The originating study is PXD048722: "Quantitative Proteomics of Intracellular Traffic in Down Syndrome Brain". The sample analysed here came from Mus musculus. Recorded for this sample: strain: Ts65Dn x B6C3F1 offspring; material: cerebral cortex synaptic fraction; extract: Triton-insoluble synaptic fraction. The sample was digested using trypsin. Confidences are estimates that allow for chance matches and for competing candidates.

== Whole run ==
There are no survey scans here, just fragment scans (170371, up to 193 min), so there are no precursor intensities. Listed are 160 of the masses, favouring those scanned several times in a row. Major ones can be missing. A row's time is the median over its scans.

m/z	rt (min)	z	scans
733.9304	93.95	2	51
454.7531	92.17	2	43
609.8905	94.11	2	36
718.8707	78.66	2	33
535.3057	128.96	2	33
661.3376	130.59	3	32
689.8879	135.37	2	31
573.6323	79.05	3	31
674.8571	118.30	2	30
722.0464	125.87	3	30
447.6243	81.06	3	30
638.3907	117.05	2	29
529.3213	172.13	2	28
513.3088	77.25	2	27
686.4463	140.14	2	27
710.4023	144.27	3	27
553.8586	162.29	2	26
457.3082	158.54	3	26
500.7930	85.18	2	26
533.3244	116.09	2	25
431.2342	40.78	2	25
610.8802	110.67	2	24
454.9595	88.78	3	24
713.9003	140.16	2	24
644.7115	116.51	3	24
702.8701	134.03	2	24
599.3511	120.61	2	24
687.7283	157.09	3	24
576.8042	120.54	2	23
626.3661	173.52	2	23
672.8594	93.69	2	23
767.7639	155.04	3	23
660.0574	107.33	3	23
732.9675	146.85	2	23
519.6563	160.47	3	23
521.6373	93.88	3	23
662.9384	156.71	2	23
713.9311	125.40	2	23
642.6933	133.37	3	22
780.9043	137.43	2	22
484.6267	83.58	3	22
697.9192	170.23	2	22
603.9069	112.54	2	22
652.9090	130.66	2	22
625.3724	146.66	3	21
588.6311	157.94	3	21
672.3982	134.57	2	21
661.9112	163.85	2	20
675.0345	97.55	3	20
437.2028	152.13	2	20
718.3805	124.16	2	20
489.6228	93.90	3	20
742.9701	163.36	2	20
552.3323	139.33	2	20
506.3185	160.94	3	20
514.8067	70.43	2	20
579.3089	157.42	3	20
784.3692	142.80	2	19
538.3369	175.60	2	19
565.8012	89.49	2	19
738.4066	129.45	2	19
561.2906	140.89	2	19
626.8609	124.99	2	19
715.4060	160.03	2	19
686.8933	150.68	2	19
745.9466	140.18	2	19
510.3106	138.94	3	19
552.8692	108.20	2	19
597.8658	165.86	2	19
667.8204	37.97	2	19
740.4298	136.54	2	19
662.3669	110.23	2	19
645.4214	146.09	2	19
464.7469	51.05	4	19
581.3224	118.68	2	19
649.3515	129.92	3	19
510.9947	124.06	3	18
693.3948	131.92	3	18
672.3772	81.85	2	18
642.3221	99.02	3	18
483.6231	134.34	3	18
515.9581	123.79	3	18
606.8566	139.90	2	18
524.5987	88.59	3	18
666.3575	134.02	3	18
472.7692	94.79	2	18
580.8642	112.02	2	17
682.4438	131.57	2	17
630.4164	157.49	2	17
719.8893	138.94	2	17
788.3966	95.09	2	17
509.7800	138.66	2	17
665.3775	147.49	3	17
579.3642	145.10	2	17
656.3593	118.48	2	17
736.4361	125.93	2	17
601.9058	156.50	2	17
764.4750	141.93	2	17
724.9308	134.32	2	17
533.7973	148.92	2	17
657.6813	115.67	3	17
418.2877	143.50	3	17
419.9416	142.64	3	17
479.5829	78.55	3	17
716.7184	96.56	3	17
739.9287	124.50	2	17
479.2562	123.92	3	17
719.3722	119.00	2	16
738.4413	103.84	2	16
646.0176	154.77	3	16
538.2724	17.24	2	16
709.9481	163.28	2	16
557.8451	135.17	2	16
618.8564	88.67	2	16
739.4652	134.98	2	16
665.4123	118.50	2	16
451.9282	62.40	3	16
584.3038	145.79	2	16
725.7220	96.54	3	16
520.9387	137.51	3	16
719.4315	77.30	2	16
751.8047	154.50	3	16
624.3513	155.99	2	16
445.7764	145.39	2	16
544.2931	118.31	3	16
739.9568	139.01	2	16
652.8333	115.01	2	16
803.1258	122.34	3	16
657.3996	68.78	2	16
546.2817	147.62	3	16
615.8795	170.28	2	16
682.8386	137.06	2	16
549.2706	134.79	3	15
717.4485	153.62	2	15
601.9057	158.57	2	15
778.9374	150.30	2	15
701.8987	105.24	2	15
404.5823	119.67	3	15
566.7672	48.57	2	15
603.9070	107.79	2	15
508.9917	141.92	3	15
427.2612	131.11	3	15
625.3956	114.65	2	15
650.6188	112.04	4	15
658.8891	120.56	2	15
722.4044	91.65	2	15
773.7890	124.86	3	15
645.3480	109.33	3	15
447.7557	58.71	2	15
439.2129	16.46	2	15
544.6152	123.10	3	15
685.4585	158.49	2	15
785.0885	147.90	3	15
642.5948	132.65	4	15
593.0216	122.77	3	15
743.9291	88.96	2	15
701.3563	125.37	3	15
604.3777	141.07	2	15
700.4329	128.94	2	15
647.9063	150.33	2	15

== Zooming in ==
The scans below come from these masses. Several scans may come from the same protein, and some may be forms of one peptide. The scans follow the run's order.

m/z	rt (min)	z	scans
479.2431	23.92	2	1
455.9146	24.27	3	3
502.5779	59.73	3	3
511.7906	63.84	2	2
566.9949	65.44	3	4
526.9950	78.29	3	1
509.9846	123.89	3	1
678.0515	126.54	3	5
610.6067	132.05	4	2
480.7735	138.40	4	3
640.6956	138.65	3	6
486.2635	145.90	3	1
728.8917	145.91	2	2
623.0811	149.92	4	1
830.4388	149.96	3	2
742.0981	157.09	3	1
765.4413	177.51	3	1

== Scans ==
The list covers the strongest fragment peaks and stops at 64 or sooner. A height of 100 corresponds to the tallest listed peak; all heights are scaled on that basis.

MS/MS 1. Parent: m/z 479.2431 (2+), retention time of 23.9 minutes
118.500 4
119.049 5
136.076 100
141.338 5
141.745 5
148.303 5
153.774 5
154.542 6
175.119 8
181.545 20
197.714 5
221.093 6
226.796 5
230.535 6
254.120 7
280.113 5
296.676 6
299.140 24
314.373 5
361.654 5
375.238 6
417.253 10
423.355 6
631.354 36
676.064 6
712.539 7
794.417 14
Annotated peaks: nothing assigned
Candidate: unassigned

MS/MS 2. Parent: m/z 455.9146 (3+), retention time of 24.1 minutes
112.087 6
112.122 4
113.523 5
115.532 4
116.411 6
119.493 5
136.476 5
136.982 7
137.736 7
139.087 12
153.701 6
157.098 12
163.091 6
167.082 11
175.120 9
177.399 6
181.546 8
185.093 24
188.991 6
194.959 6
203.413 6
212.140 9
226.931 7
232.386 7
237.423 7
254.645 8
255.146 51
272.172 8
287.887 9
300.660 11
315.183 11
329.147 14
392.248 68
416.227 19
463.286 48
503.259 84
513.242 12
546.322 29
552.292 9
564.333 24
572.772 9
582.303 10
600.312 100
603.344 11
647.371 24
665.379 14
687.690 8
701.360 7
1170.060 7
Annotated peaks: 175.120 [y(1) +R] | 272.172 [y(2) +P] | 416.227 [y(4) +GS] | 503.259 [y(5) +S] | 600.312 [y(6) +P] | 300.660 [y(6)^2] | 701.360 [y(7) +T] | 392.248 [b(1) +[TMTpro]-S] | 463.286 [b(2) +A] | 564.333 [b(3) +T] | 665.379 [b(4) +T] | 255.146 [y(2)-17] | 582.303 [y(6)-18] | 546.322 [b(3)-18] | 647.371 [b(4)-18] | 157.098 [internal-PS-28] | 167.082 [internal-PS-18] | 185.093 [internal-PS] | 329.147 [internal-PSGS] | 112.087 [imm. R-17]
Candidate: [TMTpro]-SATTTPSGSPR [99%]
From: AP2-associated protein kinase 1 (Aak1, Q3UHJ0)

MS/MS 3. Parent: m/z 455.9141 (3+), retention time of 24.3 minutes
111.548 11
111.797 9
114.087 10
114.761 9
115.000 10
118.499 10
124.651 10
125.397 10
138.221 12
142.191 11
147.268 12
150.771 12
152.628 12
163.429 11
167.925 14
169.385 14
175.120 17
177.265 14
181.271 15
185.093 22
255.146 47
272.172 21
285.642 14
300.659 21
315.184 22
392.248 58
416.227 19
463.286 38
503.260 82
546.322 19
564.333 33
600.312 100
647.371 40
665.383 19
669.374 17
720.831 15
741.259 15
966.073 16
Same precursor as scan 2 and at about the same time. Shared peaks include that scan's b(3), b(4), y(1), y(2), y(4), y(5), y(6) and y(6)^2.
Annotated peaks: 175.120 [y(1) +R] | 272.172 [y(2) +P] | 416.227 [y(4) +GS] | 503.260 [y(5) +S] | 600.312 [y(6) +P] | 300.659 [y(6)^2] | 392.248 [b(1) +[TMTpro]-S] | 463.286 [b(2) +A] | 564.333 [b(3) +T] | 665.383 [b(4) +T] | 255.146 [y(2)-17] | 546.322 [b(3)-18] | 647.371 [b(4)-18] | 185.093 [internal-PS]
Candidate: [TMTpro]-SATTTPSGSPR [99%]
From: AP2-associated protein kinase 1 (Aak1, Q3UHJ0)

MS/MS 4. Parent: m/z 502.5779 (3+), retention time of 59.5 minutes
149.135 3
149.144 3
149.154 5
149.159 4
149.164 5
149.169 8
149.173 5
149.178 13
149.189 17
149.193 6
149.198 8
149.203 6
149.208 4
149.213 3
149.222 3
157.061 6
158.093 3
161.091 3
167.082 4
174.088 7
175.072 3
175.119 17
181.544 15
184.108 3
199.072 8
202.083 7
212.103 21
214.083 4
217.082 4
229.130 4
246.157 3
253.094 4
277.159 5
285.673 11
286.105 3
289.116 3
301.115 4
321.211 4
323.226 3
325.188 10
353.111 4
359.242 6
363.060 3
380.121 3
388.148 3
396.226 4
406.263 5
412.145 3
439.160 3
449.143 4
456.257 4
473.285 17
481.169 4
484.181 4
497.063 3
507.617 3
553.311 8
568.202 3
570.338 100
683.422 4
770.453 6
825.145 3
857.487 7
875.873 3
Annotated peaks: 175.119 [y(1) +R] | 246.157 [y(2) +A] | 359.242 [y(3) +L] | 473.285 [y(4) +N] | 570.338 [y(5) +P] | 285.673 [y(5)^2] | 683.422 [y(6) +L] | 770.453 [y(7) +S] | 857.487 [y(8) +S] | 202.083 [b(2) +NS] | 289.116 [b(3) +S] | 158.093 [y(1)-17] | 229.130 [y(2)-17] | 456.257 [y(4)-17] | 553.311 [y(5)-17] | 277.159 [y(5)-17^2] | 174.088 [a(2)] | 157.061 [internal-SS-18] | 175.072 [internal-SS] | 184.108 [internal-PN-28] | 199.072 [internal-SE-18] | 212.103 [internal-PN] | 217.082 [internal-SE] | 325.188 [internal-LPN] | 396.226 [internal-PNLA]
Candidate: NSSGSSESSLPNLAR [99%]
From: AP2-associated protein kinase 1 (Aak1, Q3UHJ0)

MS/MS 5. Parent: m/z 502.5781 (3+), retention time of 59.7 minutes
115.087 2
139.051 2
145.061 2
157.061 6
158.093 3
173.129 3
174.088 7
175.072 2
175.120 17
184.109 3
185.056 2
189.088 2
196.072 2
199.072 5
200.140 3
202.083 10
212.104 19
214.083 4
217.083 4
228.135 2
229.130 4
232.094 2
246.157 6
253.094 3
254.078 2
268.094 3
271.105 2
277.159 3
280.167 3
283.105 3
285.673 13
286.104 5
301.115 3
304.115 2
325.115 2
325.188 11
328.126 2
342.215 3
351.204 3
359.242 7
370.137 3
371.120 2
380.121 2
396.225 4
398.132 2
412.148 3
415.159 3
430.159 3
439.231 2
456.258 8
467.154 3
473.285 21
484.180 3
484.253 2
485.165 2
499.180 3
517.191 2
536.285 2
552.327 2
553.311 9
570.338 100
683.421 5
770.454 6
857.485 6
The same precursor as scan 4 and at about the same time. Shared peaks include that scan's y(2), y(3), y(4), y(5), y(5)^2, y(6), y(7) and y(8).
Annotated peaks: 175.120 [y(1) +R] | 246.157 [y(2) +A] | 359.242 [y(3) +L] | 473.285 [y(4) +N] | 570.338 [y(5) +P] | 285.673 [y(5)^2] | 683.421 [y(6) +L] | 342.215 [y(6)^2] | 770.454 [y(7) +S] | 857.485 [y(8) +S] | 202.083 [b(2) +NS] | 158.093 [y(1)-17] | 229.130 [y(2)-17] | 456.258 [y(4)-17] | 553.311 [y(5)-17] | 277.159 [y(5)-17^2] | 185.056 [b(2)-17] | 271.105 [b(3)-18] | 328.126 [b(4)-18] | 415.159 [b(5)-18] | 174.088 [a(2)] | 145.061 [internal-SG] | 157.061 [internal-SS-18] | 175.072 [internal-SS] | 184.109 [internal-PN-28] | 189.088 [internal-SE-28] | 199.072 [internal-SE-18] | 200.140 [internal-NL-28] | 212.104 [internal-PN] | 214.083 [internal-SSG-18] | 217.083 [internal-SE] | 228.135 [internal-NL] | 232.094 [internal-SSG] | 286.104 [internal-SSE-18] | 304.115 [internal-SSE] | 325.188 [internal-LPN] | 396.225 [internal-PNLA]
Candidate: NSSGSSESSLPNLAR [99%]
From: AP2-associated protein kinase 1 (Aak1, Q3UHJ0)

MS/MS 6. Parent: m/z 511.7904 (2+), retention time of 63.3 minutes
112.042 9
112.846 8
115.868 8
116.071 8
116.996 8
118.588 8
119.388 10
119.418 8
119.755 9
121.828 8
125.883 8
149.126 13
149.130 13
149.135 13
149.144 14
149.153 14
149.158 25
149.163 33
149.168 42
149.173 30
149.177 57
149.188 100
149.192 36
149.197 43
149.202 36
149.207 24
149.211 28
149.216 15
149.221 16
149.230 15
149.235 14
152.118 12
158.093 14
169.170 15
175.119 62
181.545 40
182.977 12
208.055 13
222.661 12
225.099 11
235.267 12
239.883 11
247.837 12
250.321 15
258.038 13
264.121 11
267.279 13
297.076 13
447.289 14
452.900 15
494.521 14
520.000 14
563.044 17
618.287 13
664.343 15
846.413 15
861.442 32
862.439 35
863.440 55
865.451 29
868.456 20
Annotated peaks: nothing assigned
Candidate: unassigned

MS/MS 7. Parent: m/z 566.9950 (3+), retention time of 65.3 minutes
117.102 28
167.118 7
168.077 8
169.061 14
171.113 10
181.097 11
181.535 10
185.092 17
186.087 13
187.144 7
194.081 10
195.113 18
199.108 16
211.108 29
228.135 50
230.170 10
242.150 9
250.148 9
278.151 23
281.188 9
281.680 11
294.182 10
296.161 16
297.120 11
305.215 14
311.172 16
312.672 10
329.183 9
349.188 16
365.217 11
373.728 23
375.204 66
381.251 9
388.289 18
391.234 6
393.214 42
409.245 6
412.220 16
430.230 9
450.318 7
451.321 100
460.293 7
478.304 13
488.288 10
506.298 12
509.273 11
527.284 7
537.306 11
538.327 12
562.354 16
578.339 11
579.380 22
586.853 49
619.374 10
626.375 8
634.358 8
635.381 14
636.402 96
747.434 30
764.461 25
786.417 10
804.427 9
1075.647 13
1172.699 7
Annotated peaks: 451.321 [y(1) +K[TMTpro]] | 579.380 [y(2) +Q] | 636.402 [y(3) +G] | 764.461 [y(4) +Q] | 1075.647 [y(7) +PTI] | 538.327 [y(7)^2] | 1172.699 [y(8) +P] | 586.853 [y(8)^2] | 635.381 [y(9)^2 +P] | 228.135 [b(2) +VQ] | 329.183 [b(3) +T] | 430.230 [b(4) +T] | 527.284 [b(5) +P] | 562.354 [y(2)-17] | 281.680 [y(2)-17^2] | 619.374 [y(3)-17] | 747.434 [y(4)-17] | 578.339 [y(8)-17^2] | 626.375 [y(9)-18^2] | 211.108 [b(2)-17] | 311.172 [b(3)-18] | 412.220 [b(4)-18] | 509.273 [b(5)-18] | 804.427 [b(8)-18] | 167.118 [internal-PP-28] | 171.113 [internal-TP-28] | 181.097 [internal-TP-18] | 186.087 [internal-QG] | 195.113 [internal-PP] | 199.108 [internal-TP] | 242.150 [internal-IQ] | 278.151 [internal-TPP-18] | 296.161 [internal-TPP] | 393.214 [internal-TPPP] | 409.245 [internal-PPTI] | 506.298 [internal-PPPTI] | 537.306 [internal-PPTIQ] | 634.358 [internal-PPPTIQ] | 305.215 [cleaved tag]
Candidate: VQTTPPPTIQGQK[TMTpro] [99%]
From: AP2-associated protein kinase 1 (Aak1, Q3UHJ0)

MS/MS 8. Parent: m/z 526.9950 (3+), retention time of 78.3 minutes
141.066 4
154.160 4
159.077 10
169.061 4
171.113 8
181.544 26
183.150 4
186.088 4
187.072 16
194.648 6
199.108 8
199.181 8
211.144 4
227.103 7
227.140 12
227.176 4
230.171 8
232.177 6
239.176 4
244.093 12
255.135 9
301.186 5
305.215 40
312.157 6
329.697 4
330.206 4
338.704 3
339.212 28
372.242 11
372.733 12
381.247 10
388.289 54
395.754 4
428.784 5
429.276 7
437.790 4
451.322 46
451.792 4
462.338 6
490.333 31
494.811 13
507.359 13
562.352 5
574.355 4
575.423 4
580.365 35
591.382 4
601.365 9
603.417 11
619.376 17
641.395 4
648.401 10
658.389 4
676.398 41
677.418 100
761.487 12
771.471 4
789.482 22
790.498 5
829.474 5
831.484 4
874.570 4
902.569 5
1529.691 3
Annotated peaks: 451.322 [y(1) +K[TMTpro]] | 580.365 [y(2) +E] | 677.418 [y(3) +P] | 339.212 [y(3)^2] | 790.498 [y(4) +L] | 395.754 [y(4)^2] | 171.113 [b(2) +LG] | 789.482 [b(5) +EGK[TMTpro]] | 902.569 [b(6) +L] | 451.792 [b(6)^2] | 562.352 [y(2)-18] | 330.206 [y(3)-18^2] | 771.471 [b(5)-18] | 761.487 [a(5)] | 874.570 [a(6)] | 244.093 [internal-GEG] | 601.365 [internal-EGK[TMTpro]-18] | 603.417 [internal-GK[TMTpro]L] | 619.376 [internal-EGK[TMTpro]] | 676.398 [internal-GEGK[TMTpro]] | 305.215 [cleaved tag]
Candidate: LGEGK[TMTpro]LPEK[TMTpro] [99%]
From: AP2-associated protein kinase 1 (Aak1, Q3UHJ0)

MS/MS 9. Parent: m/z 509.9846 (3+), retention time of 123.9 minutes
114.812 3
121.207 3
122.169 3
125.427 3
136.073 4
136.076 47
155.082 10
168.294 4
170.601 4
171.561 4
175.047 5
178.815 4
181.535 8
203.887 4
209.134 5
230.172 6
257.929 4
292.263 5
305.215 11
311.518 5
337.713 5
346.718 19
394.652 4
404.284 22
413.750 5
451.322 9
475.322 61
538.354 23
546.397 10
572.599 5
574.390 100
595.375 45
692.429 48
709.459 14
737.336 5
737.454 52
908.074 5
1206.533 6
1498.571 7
Annotated peaks: 451.322 [y(1) +K[TMTpro]] | 538.354 [y(2) +S] | 595.375 [y(3) +G] | 692.429 [y(4) +P] | 346.718 [y(4)^2] | 404.284 [b(1) +[TMTpro]-V] | 475.322 [b(2) +A] | 574.390 [b(3) +V] | 737.454 [b(4) +Y] | 337.713 [y(4)-18^2] | 546.397 [a(3)] | 709.459 [a(4)] | 155.082 [internal-PG] | 136.076 [imm. Y] | 305.215 [cleaved tag]
Candidate: [TMTpro]-VAVYVPGSK[TMTpro] [99%]
From: Eukaryotic translation initiation factor 2A (Eif2a, Q8BJW6)

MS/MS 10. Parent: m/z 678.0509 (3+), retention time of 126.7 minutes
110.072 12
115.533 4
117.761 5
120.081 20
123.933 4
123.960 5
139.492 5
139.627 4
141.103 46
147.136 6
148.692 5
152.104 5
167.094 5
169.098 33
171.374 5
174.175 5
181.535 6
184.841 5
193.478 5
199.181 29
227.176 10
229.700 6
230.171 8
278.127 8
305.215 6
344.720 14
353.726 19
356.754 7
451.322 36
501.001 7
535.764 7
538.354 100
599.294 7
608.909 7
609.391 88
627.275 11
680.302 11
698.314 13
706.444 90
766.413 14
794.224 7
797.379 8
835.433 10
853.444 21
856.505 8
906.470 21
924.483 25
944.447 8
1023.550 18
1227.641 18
Annotated peaks: 451.322 [y(1) +K[TMTpro]] | 538.354 [y(2) +S] | 609.391 [y(3) +A] | 706.444 [y(4) +P] | 353.726 [y(4)^2] | 227.176 [b(2) +IL] | 766.413 [b(7)] | 853.444 [b(8) +S] | 924.483 [b(9) +A] | 1023.550 [b(10) +V] | 1227.641 [b(12) +FG] | 344.720 [y(4)-18^2] | 835.433 [b(8)-18] | 906.470 [b(9)-18] | 199.181 [a(2)] | 141.103 [internal-PA-28] | 169.098 [internal-PA] | 110.072 [imm. H] | 120.081 [imm. F] | 305.215 [cleaved tag]
Candidate: ILSDVTHSAVFGVPASK[TMTpro] [99%]
From: AP2-associated protein kinase 1 (Aak1, Q3UHJ0)

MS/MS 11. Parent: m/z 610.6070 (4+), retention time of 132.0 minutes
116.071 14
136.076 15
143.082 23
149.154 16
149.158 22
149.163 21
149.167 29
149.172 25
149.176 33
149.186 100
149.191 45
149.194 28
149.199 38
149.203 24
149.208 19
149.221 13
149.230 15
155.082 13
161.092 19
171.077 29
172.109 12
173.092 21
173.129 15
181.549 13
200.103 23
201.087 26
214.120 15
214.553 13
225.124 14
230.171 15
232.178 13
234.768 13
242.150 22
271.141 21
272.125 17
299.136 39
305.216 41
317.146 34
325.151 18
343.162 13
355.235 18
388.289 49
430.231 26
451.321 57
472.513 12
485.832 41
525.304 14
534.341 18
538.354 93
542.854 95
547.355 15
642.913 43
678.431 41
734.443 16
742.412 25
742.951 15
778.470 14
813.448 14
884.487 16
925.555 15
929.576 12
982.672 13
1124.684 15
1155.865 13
Annotated peaks: 451.321 [y(1) +K[TMTpro]] | 538.354 [y(2) +S] | 485.832 [y(3)^2 +K[TMTpro]] | 542.854 [y(4)^2 +N] | 642.913 [y(6)^2 +SL] | 678.431 [y(7)^2 +A] | 742.951 [y(8)^2 +E] | 778.470 [y(9)^2 +A] | 317.146 [b(3) +STQ] | 430.231 [b(4) +L] | 742.412 [b(7) +LQA] | 813.448 [b(8) +A] | 884.487 [b(9) +A] | 534.341 [y(4)-17^2] | 734.443 [y(8)-17^2] | 171.077 [b(2)-18] | 299.136 [b(3)-18] | 525.304 [b(5)-18] | 161.092 [a(2)] | 214.120 [internal-AAA] | 271.141 [internal-QAA] | 272.125 [internal-AAE] | 343.162 [internal-AAAE] | 355.235 [internal-QLL] | 305.216 [cleaved tag]
Candidate: STQLLQAAAAEASLNK[TMTpro]SK[TMTpro] [99%]
From: AP2-associated protein kinase 1 (Aak1, Q3UHJ0)

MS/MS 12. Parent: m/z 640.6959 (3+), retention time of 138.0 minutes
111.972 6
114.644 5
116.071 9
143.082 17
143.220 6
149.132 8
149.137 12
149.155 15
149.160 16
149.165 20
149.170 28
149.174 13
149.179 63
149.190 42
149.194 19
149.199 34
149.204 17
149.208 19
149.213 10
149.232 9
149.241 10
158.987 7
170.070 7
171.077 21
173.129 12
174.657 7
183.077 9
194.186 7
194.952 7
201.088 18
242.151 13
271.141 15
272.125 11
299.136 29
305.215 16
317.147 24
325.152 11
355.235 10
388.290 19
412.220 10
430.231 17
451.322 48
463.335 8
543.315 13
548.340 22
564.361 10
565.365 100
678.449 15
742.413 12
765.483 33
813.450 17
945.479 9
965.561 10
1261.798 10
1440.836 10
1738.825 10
Compared with scan 11, the neutral mass is about 519.33 Da lighter. Recurring here: scan 11's b(3), b(4), b(7), b(8) and y(1).
Annotated peaks: 451.322 [y(1) +K[TMTpro]] | 565.365 [y(2) +N] | 678.449 [y(3) +L] | 765.483 [y(4) +S] | 965.561 [y(6) +EA] | 317.147 [b(3) +STQ] | 430.231 [b(4) +L] | 543.315 [b(5) +L] | 742.413 [b(7) +QA] | 813.450 [b(8) +A] | 548.340 [y(2)-17] | 171.077 [b(2)-18] | 299.136 [b(3)-18] | 412.220 [b(4)-18] | 271.141 [internal-QAA] | 272.125 [internal-AAE] | 355.235 [internal-QLL] | 305.215 [cleaved tag]
Candidate: STQLLQAAAAEASLNK[TMTpro] [99%]
From: AP2-associated protein kinase 1 (Aak1, Q3UHJ0)

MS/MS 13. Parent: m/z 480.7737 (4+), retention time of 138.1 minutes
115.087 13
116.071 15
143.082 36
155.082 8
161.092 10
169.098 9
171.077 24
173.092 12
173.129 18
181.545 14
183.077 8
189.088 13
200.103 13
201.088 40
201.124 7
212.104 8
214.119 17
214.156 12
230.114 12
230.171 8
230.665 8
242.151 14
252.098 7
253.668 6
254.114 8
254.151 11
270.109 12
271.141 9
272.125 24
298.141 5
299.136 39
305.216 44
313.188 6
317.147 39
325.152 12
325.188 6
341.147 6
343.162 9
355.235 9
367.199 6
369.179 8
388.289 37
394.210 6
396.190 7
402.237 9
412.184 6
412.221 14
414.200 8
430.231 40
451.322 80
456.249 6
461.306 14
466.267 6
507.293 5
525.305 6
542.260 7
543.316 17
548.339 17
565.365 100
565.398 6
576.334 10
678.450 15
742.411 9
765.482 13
The same neutral mass as scan 12, in a different charge state and at about the same time. Shared peaks include scan 12's b(3), b(4), b(5), b(7), y(1), y(2), y(3) and y(4).
Annotated peaks: 451.322 [y(1) +K[TMTpro]] | 565.365 [y(2) +N] | 678.450 [y(3) +L] | 765.482 [y(4) +S] | 189.088 [b(2) +ST] | 317.147 [b(3) +Q] | 430.231 [b(4) +L] | 543.316 [b(5) +L] | 742.411 [b(7) +QA] | 548.339 [y(2)-17] | 171.077 [b(2)-18] | 299.136 [b(3)-18] | 412.221 [b(4)-18] | 525.305 [b(5)-18] | 161.092 [a(2)] | 402.237 [a(4)] | 115.087 [internal-AA-28] | 143.082 [internal-AA] | 173.092 [internal-AE-28] | 173.129 [internal-SL-28] | 183.077 [internal-AE-18] | 200.103 [internal-QA] | 201.088 [internal-AE] | 201.124 [internal-SL] | 212.104 [internal-TQ-18] | 214.119 [internal-AAA] | 214.156 [internal-QL-28] | 230.114 [internal-TQ] | 242.151 [internal-QL] | 254.114 [internal-AAE-18] | 271.141 [internal-QAA] | 272.125 [internal-AAE] | 313.188 [internal-LQA] | 343.162 [internal-AAAE] | 355.235 [internal-QLL] | 305.216 [cleaved tag]
Candidate: STQLLQAAAAEASLNK[TMTpro] [99%]
From: AP2-associated protein kinase 1 (Aak1, Q3UHJ0)

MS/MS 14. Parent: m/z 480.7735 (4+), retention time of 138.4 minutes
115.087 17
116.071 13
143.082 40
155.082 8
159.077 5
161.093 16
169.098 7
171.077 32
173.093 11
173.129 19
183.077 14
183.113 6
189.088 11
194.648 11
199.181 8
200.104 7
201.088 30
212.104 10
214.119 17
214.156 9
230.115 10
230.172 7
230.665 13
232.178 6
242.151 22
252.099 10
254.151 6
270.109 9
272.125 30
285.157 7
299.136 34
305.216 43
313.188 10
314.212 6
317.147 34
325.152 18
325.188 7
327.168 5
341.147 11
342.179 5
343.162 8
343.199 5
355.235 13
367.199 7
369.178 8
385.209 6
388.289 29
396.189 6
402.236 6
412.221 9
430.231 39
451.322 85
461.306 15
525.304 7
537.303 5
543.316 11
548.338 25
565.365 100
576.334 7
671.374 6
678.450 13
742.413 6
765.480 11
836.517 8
Same precursor as scan 13 and at about the same time. Recurring here: that scan's b(3), b(4), b(5), b(7), y(1), y(2), y(3) and y(4).
Annotated peaks: 451.322 [y(1) +K[TMTpro]] | 565.365 [y(2) +N] | 678.450 [y(3) +L] | 765.480 [y(4) +S] | 836.517 [y(5) +A] | 189.088 [b(2) +ST] | 317.147 [b(3) +Q] | 430.231 [b(4) +L] | 543.316 [b(5) +L] | 671.374 [b(6) +Q] | 742.413 [b(7) +A] | 548.338 [y(2)-17] | 171.077 [b(2)-18] | 299.136 [b(3)-18] | 412.221 [b(4)-18] | 525.304 [b(5)-18] | 161.093 [a(2)] | 402.236 [a(4)] | 115.087 [internal-AA-28] | 143.082 [internal-AA] | 159.077 [internal-AS] | 173.093 [internal-AE-28] | 183.077 [internal-AE-18] | 200.104 [internal-QA] | 201.088 [internal-AE] | 212.104 [internal-TQ-18] | 214.119 [internal-AAA] | 214.156 [internal-QL-28] | 230.115 [internal-TQ] | 242.151 [internal-QL] | 272.125 [internal-AAE] | 285.157 [internal-AAAA] | 313.188 [internal-LQA] | 325.188 [internal-TQL-18] | 342.179 [internal-QAAA] | 343.162 [internal-AAAE] | 343.199 [internal-TQL] | 355.235 [internal-QLL] | 305.216 [cleaved tag]
Candidate: STQLLQAAAAEASLNK[TMTpro] [99%]
From: AP2-associated protein kinase 1 (Aak1, Q3UHJ0)

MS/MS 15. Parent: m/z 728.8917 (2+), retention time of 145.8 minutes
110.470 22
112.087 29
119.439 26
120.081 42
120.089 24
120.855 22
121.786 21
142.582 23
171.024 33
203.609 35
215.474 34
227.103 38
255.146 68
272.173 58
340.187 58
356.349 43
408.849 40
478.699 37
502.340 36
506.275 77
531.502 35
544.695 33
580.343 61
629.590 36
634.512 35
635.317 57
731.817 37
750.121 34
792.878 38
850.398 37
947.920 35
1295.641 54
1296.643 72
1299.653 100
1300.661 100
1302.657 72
Annotated peaks: 272.173 [y(2) +PR] | 506.275 [y(4) +FS] | 635.317 [y(5) +E] | 580.343 [b(2) +[TMTpro]-FQ] | 255.146 [y(2)-17] | 112.087 [imm. R-17] | 120.081 [imm. F]
Candidate: [TMTpro]-FQLEEFSPR [99%]
From: Cell adhesion molecule 4 (Cadm4, Q8R464)

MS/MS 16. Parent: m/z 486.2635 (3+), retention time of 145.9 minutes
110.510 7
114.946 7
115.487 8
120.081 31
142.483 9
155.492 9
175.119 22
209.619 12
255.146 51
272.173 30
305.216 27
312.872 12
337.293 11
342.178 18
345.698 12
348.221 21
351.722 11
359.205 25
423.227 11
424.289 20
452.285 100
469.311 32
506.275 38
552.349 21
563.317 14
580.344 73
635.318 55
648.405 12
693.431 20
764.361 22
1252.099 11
The same neutral mass as scan 15, at another charge and at about the same time. Shared peaks include that scan's b(2), y(2), y(4) and y(5).
Annotated peaks: 175.119 [y(1) +R] | 272.173 [y(2) +P] | 359.205 [y(3) +S] | 506.275 [y(4) +F] | 635.318 [y(5) +E] | 764.361 [y(6) +E] | 452.285 [b(1) +[TMTpro]-F] | 580.344 [b(2) +Q] | 693.431 [b(3) +L] | 255.146 [y(2)-17] | 342.178 [y(3)-17] | 563.317 [b(2)-17] | 424.289 [a(1)] | 552.349 [a(2)] | 120.081 [imm. F] | 305.216 [cleaved tag]
Candidate: [TMTpro]-FQLEEFSPR [99%]
From: Cell adhesion molecule 4 (Cadm4, Q8R464)

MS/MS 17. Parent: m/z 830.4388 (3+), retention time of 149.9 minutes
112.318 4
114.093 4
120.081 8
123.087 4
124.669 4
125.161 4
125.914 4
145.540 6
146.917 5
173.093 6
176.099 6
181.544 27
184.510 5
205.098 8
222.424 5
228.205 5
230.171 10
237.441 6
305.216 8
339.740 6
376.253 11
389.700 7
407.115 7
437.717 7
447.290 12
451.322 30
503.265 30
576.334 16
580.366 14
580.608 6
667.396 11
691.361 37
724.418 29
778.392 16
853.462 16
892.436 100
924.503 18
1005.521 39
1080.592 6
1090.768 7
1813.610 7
Annotated peaks: 451.322 [y(1) +K[TMTpro]] | 580.366 [y(2) +E] | 667.396 [y(3) +S] | 724.418 [y(4) +G] | 853.462 [y(5) +E] | 924.503 [y(6) +A] | 1080.592 [y(8) +GV] | 376.253 [b(1) +[TMTpro]-A] | 447.290 [b(2) +A] | 576.334 [b(3) +E] | 691.361 [b(4) +D] | 778.392 [b(5) +S] | 892.436 [b(6) +N] | 1005.521 [b(7) +L] | 205.098 [internal-GF] | 120.081 [imm. F] | 305.216 [cleaved tag]
Candidate: [TMTpro]-AAEDSNLISGFGVAEGSEK[TMTpro] [99%]
From: AP2-associated protein kinase 1 (Aak1, Q3UHJ0)

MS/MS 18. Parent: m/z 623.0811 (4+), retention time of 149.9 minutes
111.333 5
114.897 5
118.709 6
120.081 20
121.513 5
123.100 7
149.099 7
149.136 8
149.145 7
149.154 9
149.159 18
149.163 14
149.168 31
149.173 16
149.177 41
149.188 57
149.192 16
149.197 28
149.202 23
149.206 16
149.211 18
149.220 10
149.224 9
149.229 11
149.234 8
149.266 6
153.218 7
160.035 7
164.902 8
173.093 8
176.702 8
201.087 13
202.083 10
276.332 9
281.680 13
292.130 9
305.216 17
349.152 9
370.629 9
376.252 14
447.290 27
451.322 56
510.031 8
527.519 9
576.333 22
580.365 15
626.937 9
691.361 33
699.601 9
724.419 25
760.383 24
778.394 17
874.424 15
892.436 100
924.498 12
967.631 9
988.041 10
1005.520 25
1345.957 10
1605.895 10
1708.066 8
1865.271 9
Same neutral mass as scan 17, in a different charge state and at about the same time. Recurring here: that scan's b(4), b(5), b(6), b(7), y(1), y(2), y(4) and y(6).
Annotated peaks: 451.322 [y(1) +K[TMTpro]] | 580.365 [y(2) +E] | 724.419 [y(4) +GS] | 924.498 [y(6) +AE] | 376.252 [b(1) +[TMTpro]-A] | 447.290 [b(2) +A] | 576.333 [b(3) +E] | 691.361 [b(4) +D] | 778.394 [b(5) +S] | 892.436 [b(6) +N] | 1005.520 [b(7) +L] | 281.680 [y(2)-18^2] | 760.383 [b(5)-18] | 874.424 [b(6)-18] | 173.093 [internal-AE-28] | 201.087 [internal-AE] | 202.083 [internal-SN] | 292.130 [internal-SGF] | 349.152 [internal-SGFG] | 120.081 [imm. F] | 305.216 [cleaved tag]
Candidate: [TMTpro]-AAEDSNLISGFGVAEGSEK[TMTpro] [99%]
From: AP2-associated protein kinase 1 (Aak1, Q3UHJ0)

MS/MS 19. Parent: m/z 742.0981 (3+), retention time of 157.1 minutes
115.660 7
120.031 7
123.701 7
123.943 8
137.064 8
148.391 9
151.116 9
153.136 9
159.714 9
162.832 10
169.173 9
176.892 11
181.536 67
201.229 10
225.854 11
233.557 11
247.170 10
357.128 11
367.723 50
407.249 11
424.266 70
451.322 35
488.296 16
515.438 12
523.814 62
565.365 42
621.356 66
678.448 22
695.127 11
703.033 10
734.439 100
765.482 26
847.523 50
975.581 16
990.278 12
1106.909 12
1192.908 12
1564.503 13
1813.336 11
Compared with scan 12, this peptide measures about 304.21 Da heavier. Shared peaks include scan 12's y(1), y(2), y(3) and y(4). Moved by the same mass: that scan's b(3) to 621.356, b(4) to 734.439, b(5) to 847.523.
Annotated peaks: 451.322 [y(1) +K[TMTpro]] | 565.365 [y(2) +N] | 678.448 [y(3) +L] | 765.482 [y(4) +S] | 621.356 [b(3) +[TMTpro]-STQ] | 734.439 [b(4) +L] | 847.523 [b(5) +L] | 975.581 [b(6) +Q]
Candidate: [TMTpro]-STQLLQAAAAEASLNK[TMTpro] [99%]
From: AP2-associated protein kinase 1 (Aak1, Q3UHJ0)

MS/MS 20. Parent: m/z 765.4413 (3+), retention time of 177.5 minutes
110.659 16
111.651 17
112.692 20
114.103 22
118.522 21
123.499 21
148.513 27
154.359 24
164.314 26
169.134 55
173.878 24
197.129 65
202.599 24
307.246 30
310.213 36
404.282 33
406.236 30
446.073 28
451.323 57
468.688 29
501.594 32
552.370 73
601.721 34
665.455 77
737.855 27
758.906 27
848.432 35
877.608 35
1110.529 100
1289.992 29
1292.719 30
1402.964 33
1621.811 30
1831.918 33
Annotated peaks: 451.323 [y(1) +K[TMTpro]] | 552.370 [y(2) +T] | 665.455 [y(3) +I] | 877.608 [y(5) +VL] | 404.282 [b(1) +[TMTpro]-V] | 848.432 [b(5)] | 1110.529 [b(7) +FD] | 310.213 [internal-IPV]
Candidate: [TMTpro]-VAEDEFDPIPVLITK[TMTpro] [95%]
From: AP2-associated protein kinase 1 (Aak1, Q3UHJ0)

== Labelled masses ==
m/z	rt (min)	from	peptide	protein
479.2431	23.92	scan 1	no label	-
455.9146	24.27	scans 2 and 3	[TMTpro]-SATTTPSGSPR	Aak1
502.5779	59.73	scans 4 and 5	NSSGSSESSLPNLAR	Aak1
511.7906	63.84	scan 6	no label	-
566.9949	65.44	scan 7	VQTTPPPTIQGQK[TMTpro]	Aak1
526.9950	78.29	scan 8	LGEGK[TMTpro]LPEK[TMTpro]	Aak1
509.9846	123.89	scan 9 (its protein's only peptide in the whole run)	[TMTpro]-VAVYVPGSK[TMTpro]	Eif2a (rests on one peptide)
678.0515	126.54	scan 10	ILSDVTHSAVFGVPASK[TMTpro]	Aak1
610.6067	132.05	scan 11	STQLLQAAAAEASLNK[TMTpro]SK[TMTpro]	Aak1
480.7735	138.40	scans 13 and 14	STQLLQAAAAEASLNK[TMTpro]	Aak1
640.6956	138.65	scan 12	STQLLQAAAAEASLNK[TMTpro]	Aak1
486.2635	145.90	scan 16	[TMTpro]-FQLEEFSPR	Cadm4
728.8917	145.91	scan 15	[TMTpro]-FQLEEFSPR	Cadm4
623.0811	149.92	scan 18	[TMTpro]-AAEDSNLISGFGVAEGSEK[TMTpro]	Aak1
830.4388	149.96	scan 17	[TMTpro]-AAEDSNLISGFGVAEGSEK[TMTpro]	Aak1
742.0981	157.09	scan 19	[TMTpro]-STQLLQAAAAEASLNK[TMTpro]	Aak1
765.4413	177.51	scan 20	[TMTpro]-VAEDEFDPIPVLITK[TMTpro]	Aak1

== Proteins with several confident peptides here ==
- Scans 2, 3, 4, 5, 7, 8, 10, 11, 12, 13, 14, 17, 18, 19 and 20: 9 peptides of AP2-associated protein kinase 1 (Aak1, Q3UHJ0). These scans cover residues 601-613, 633-678, 717-725, 892-925 and 934-948 of its 959 residues.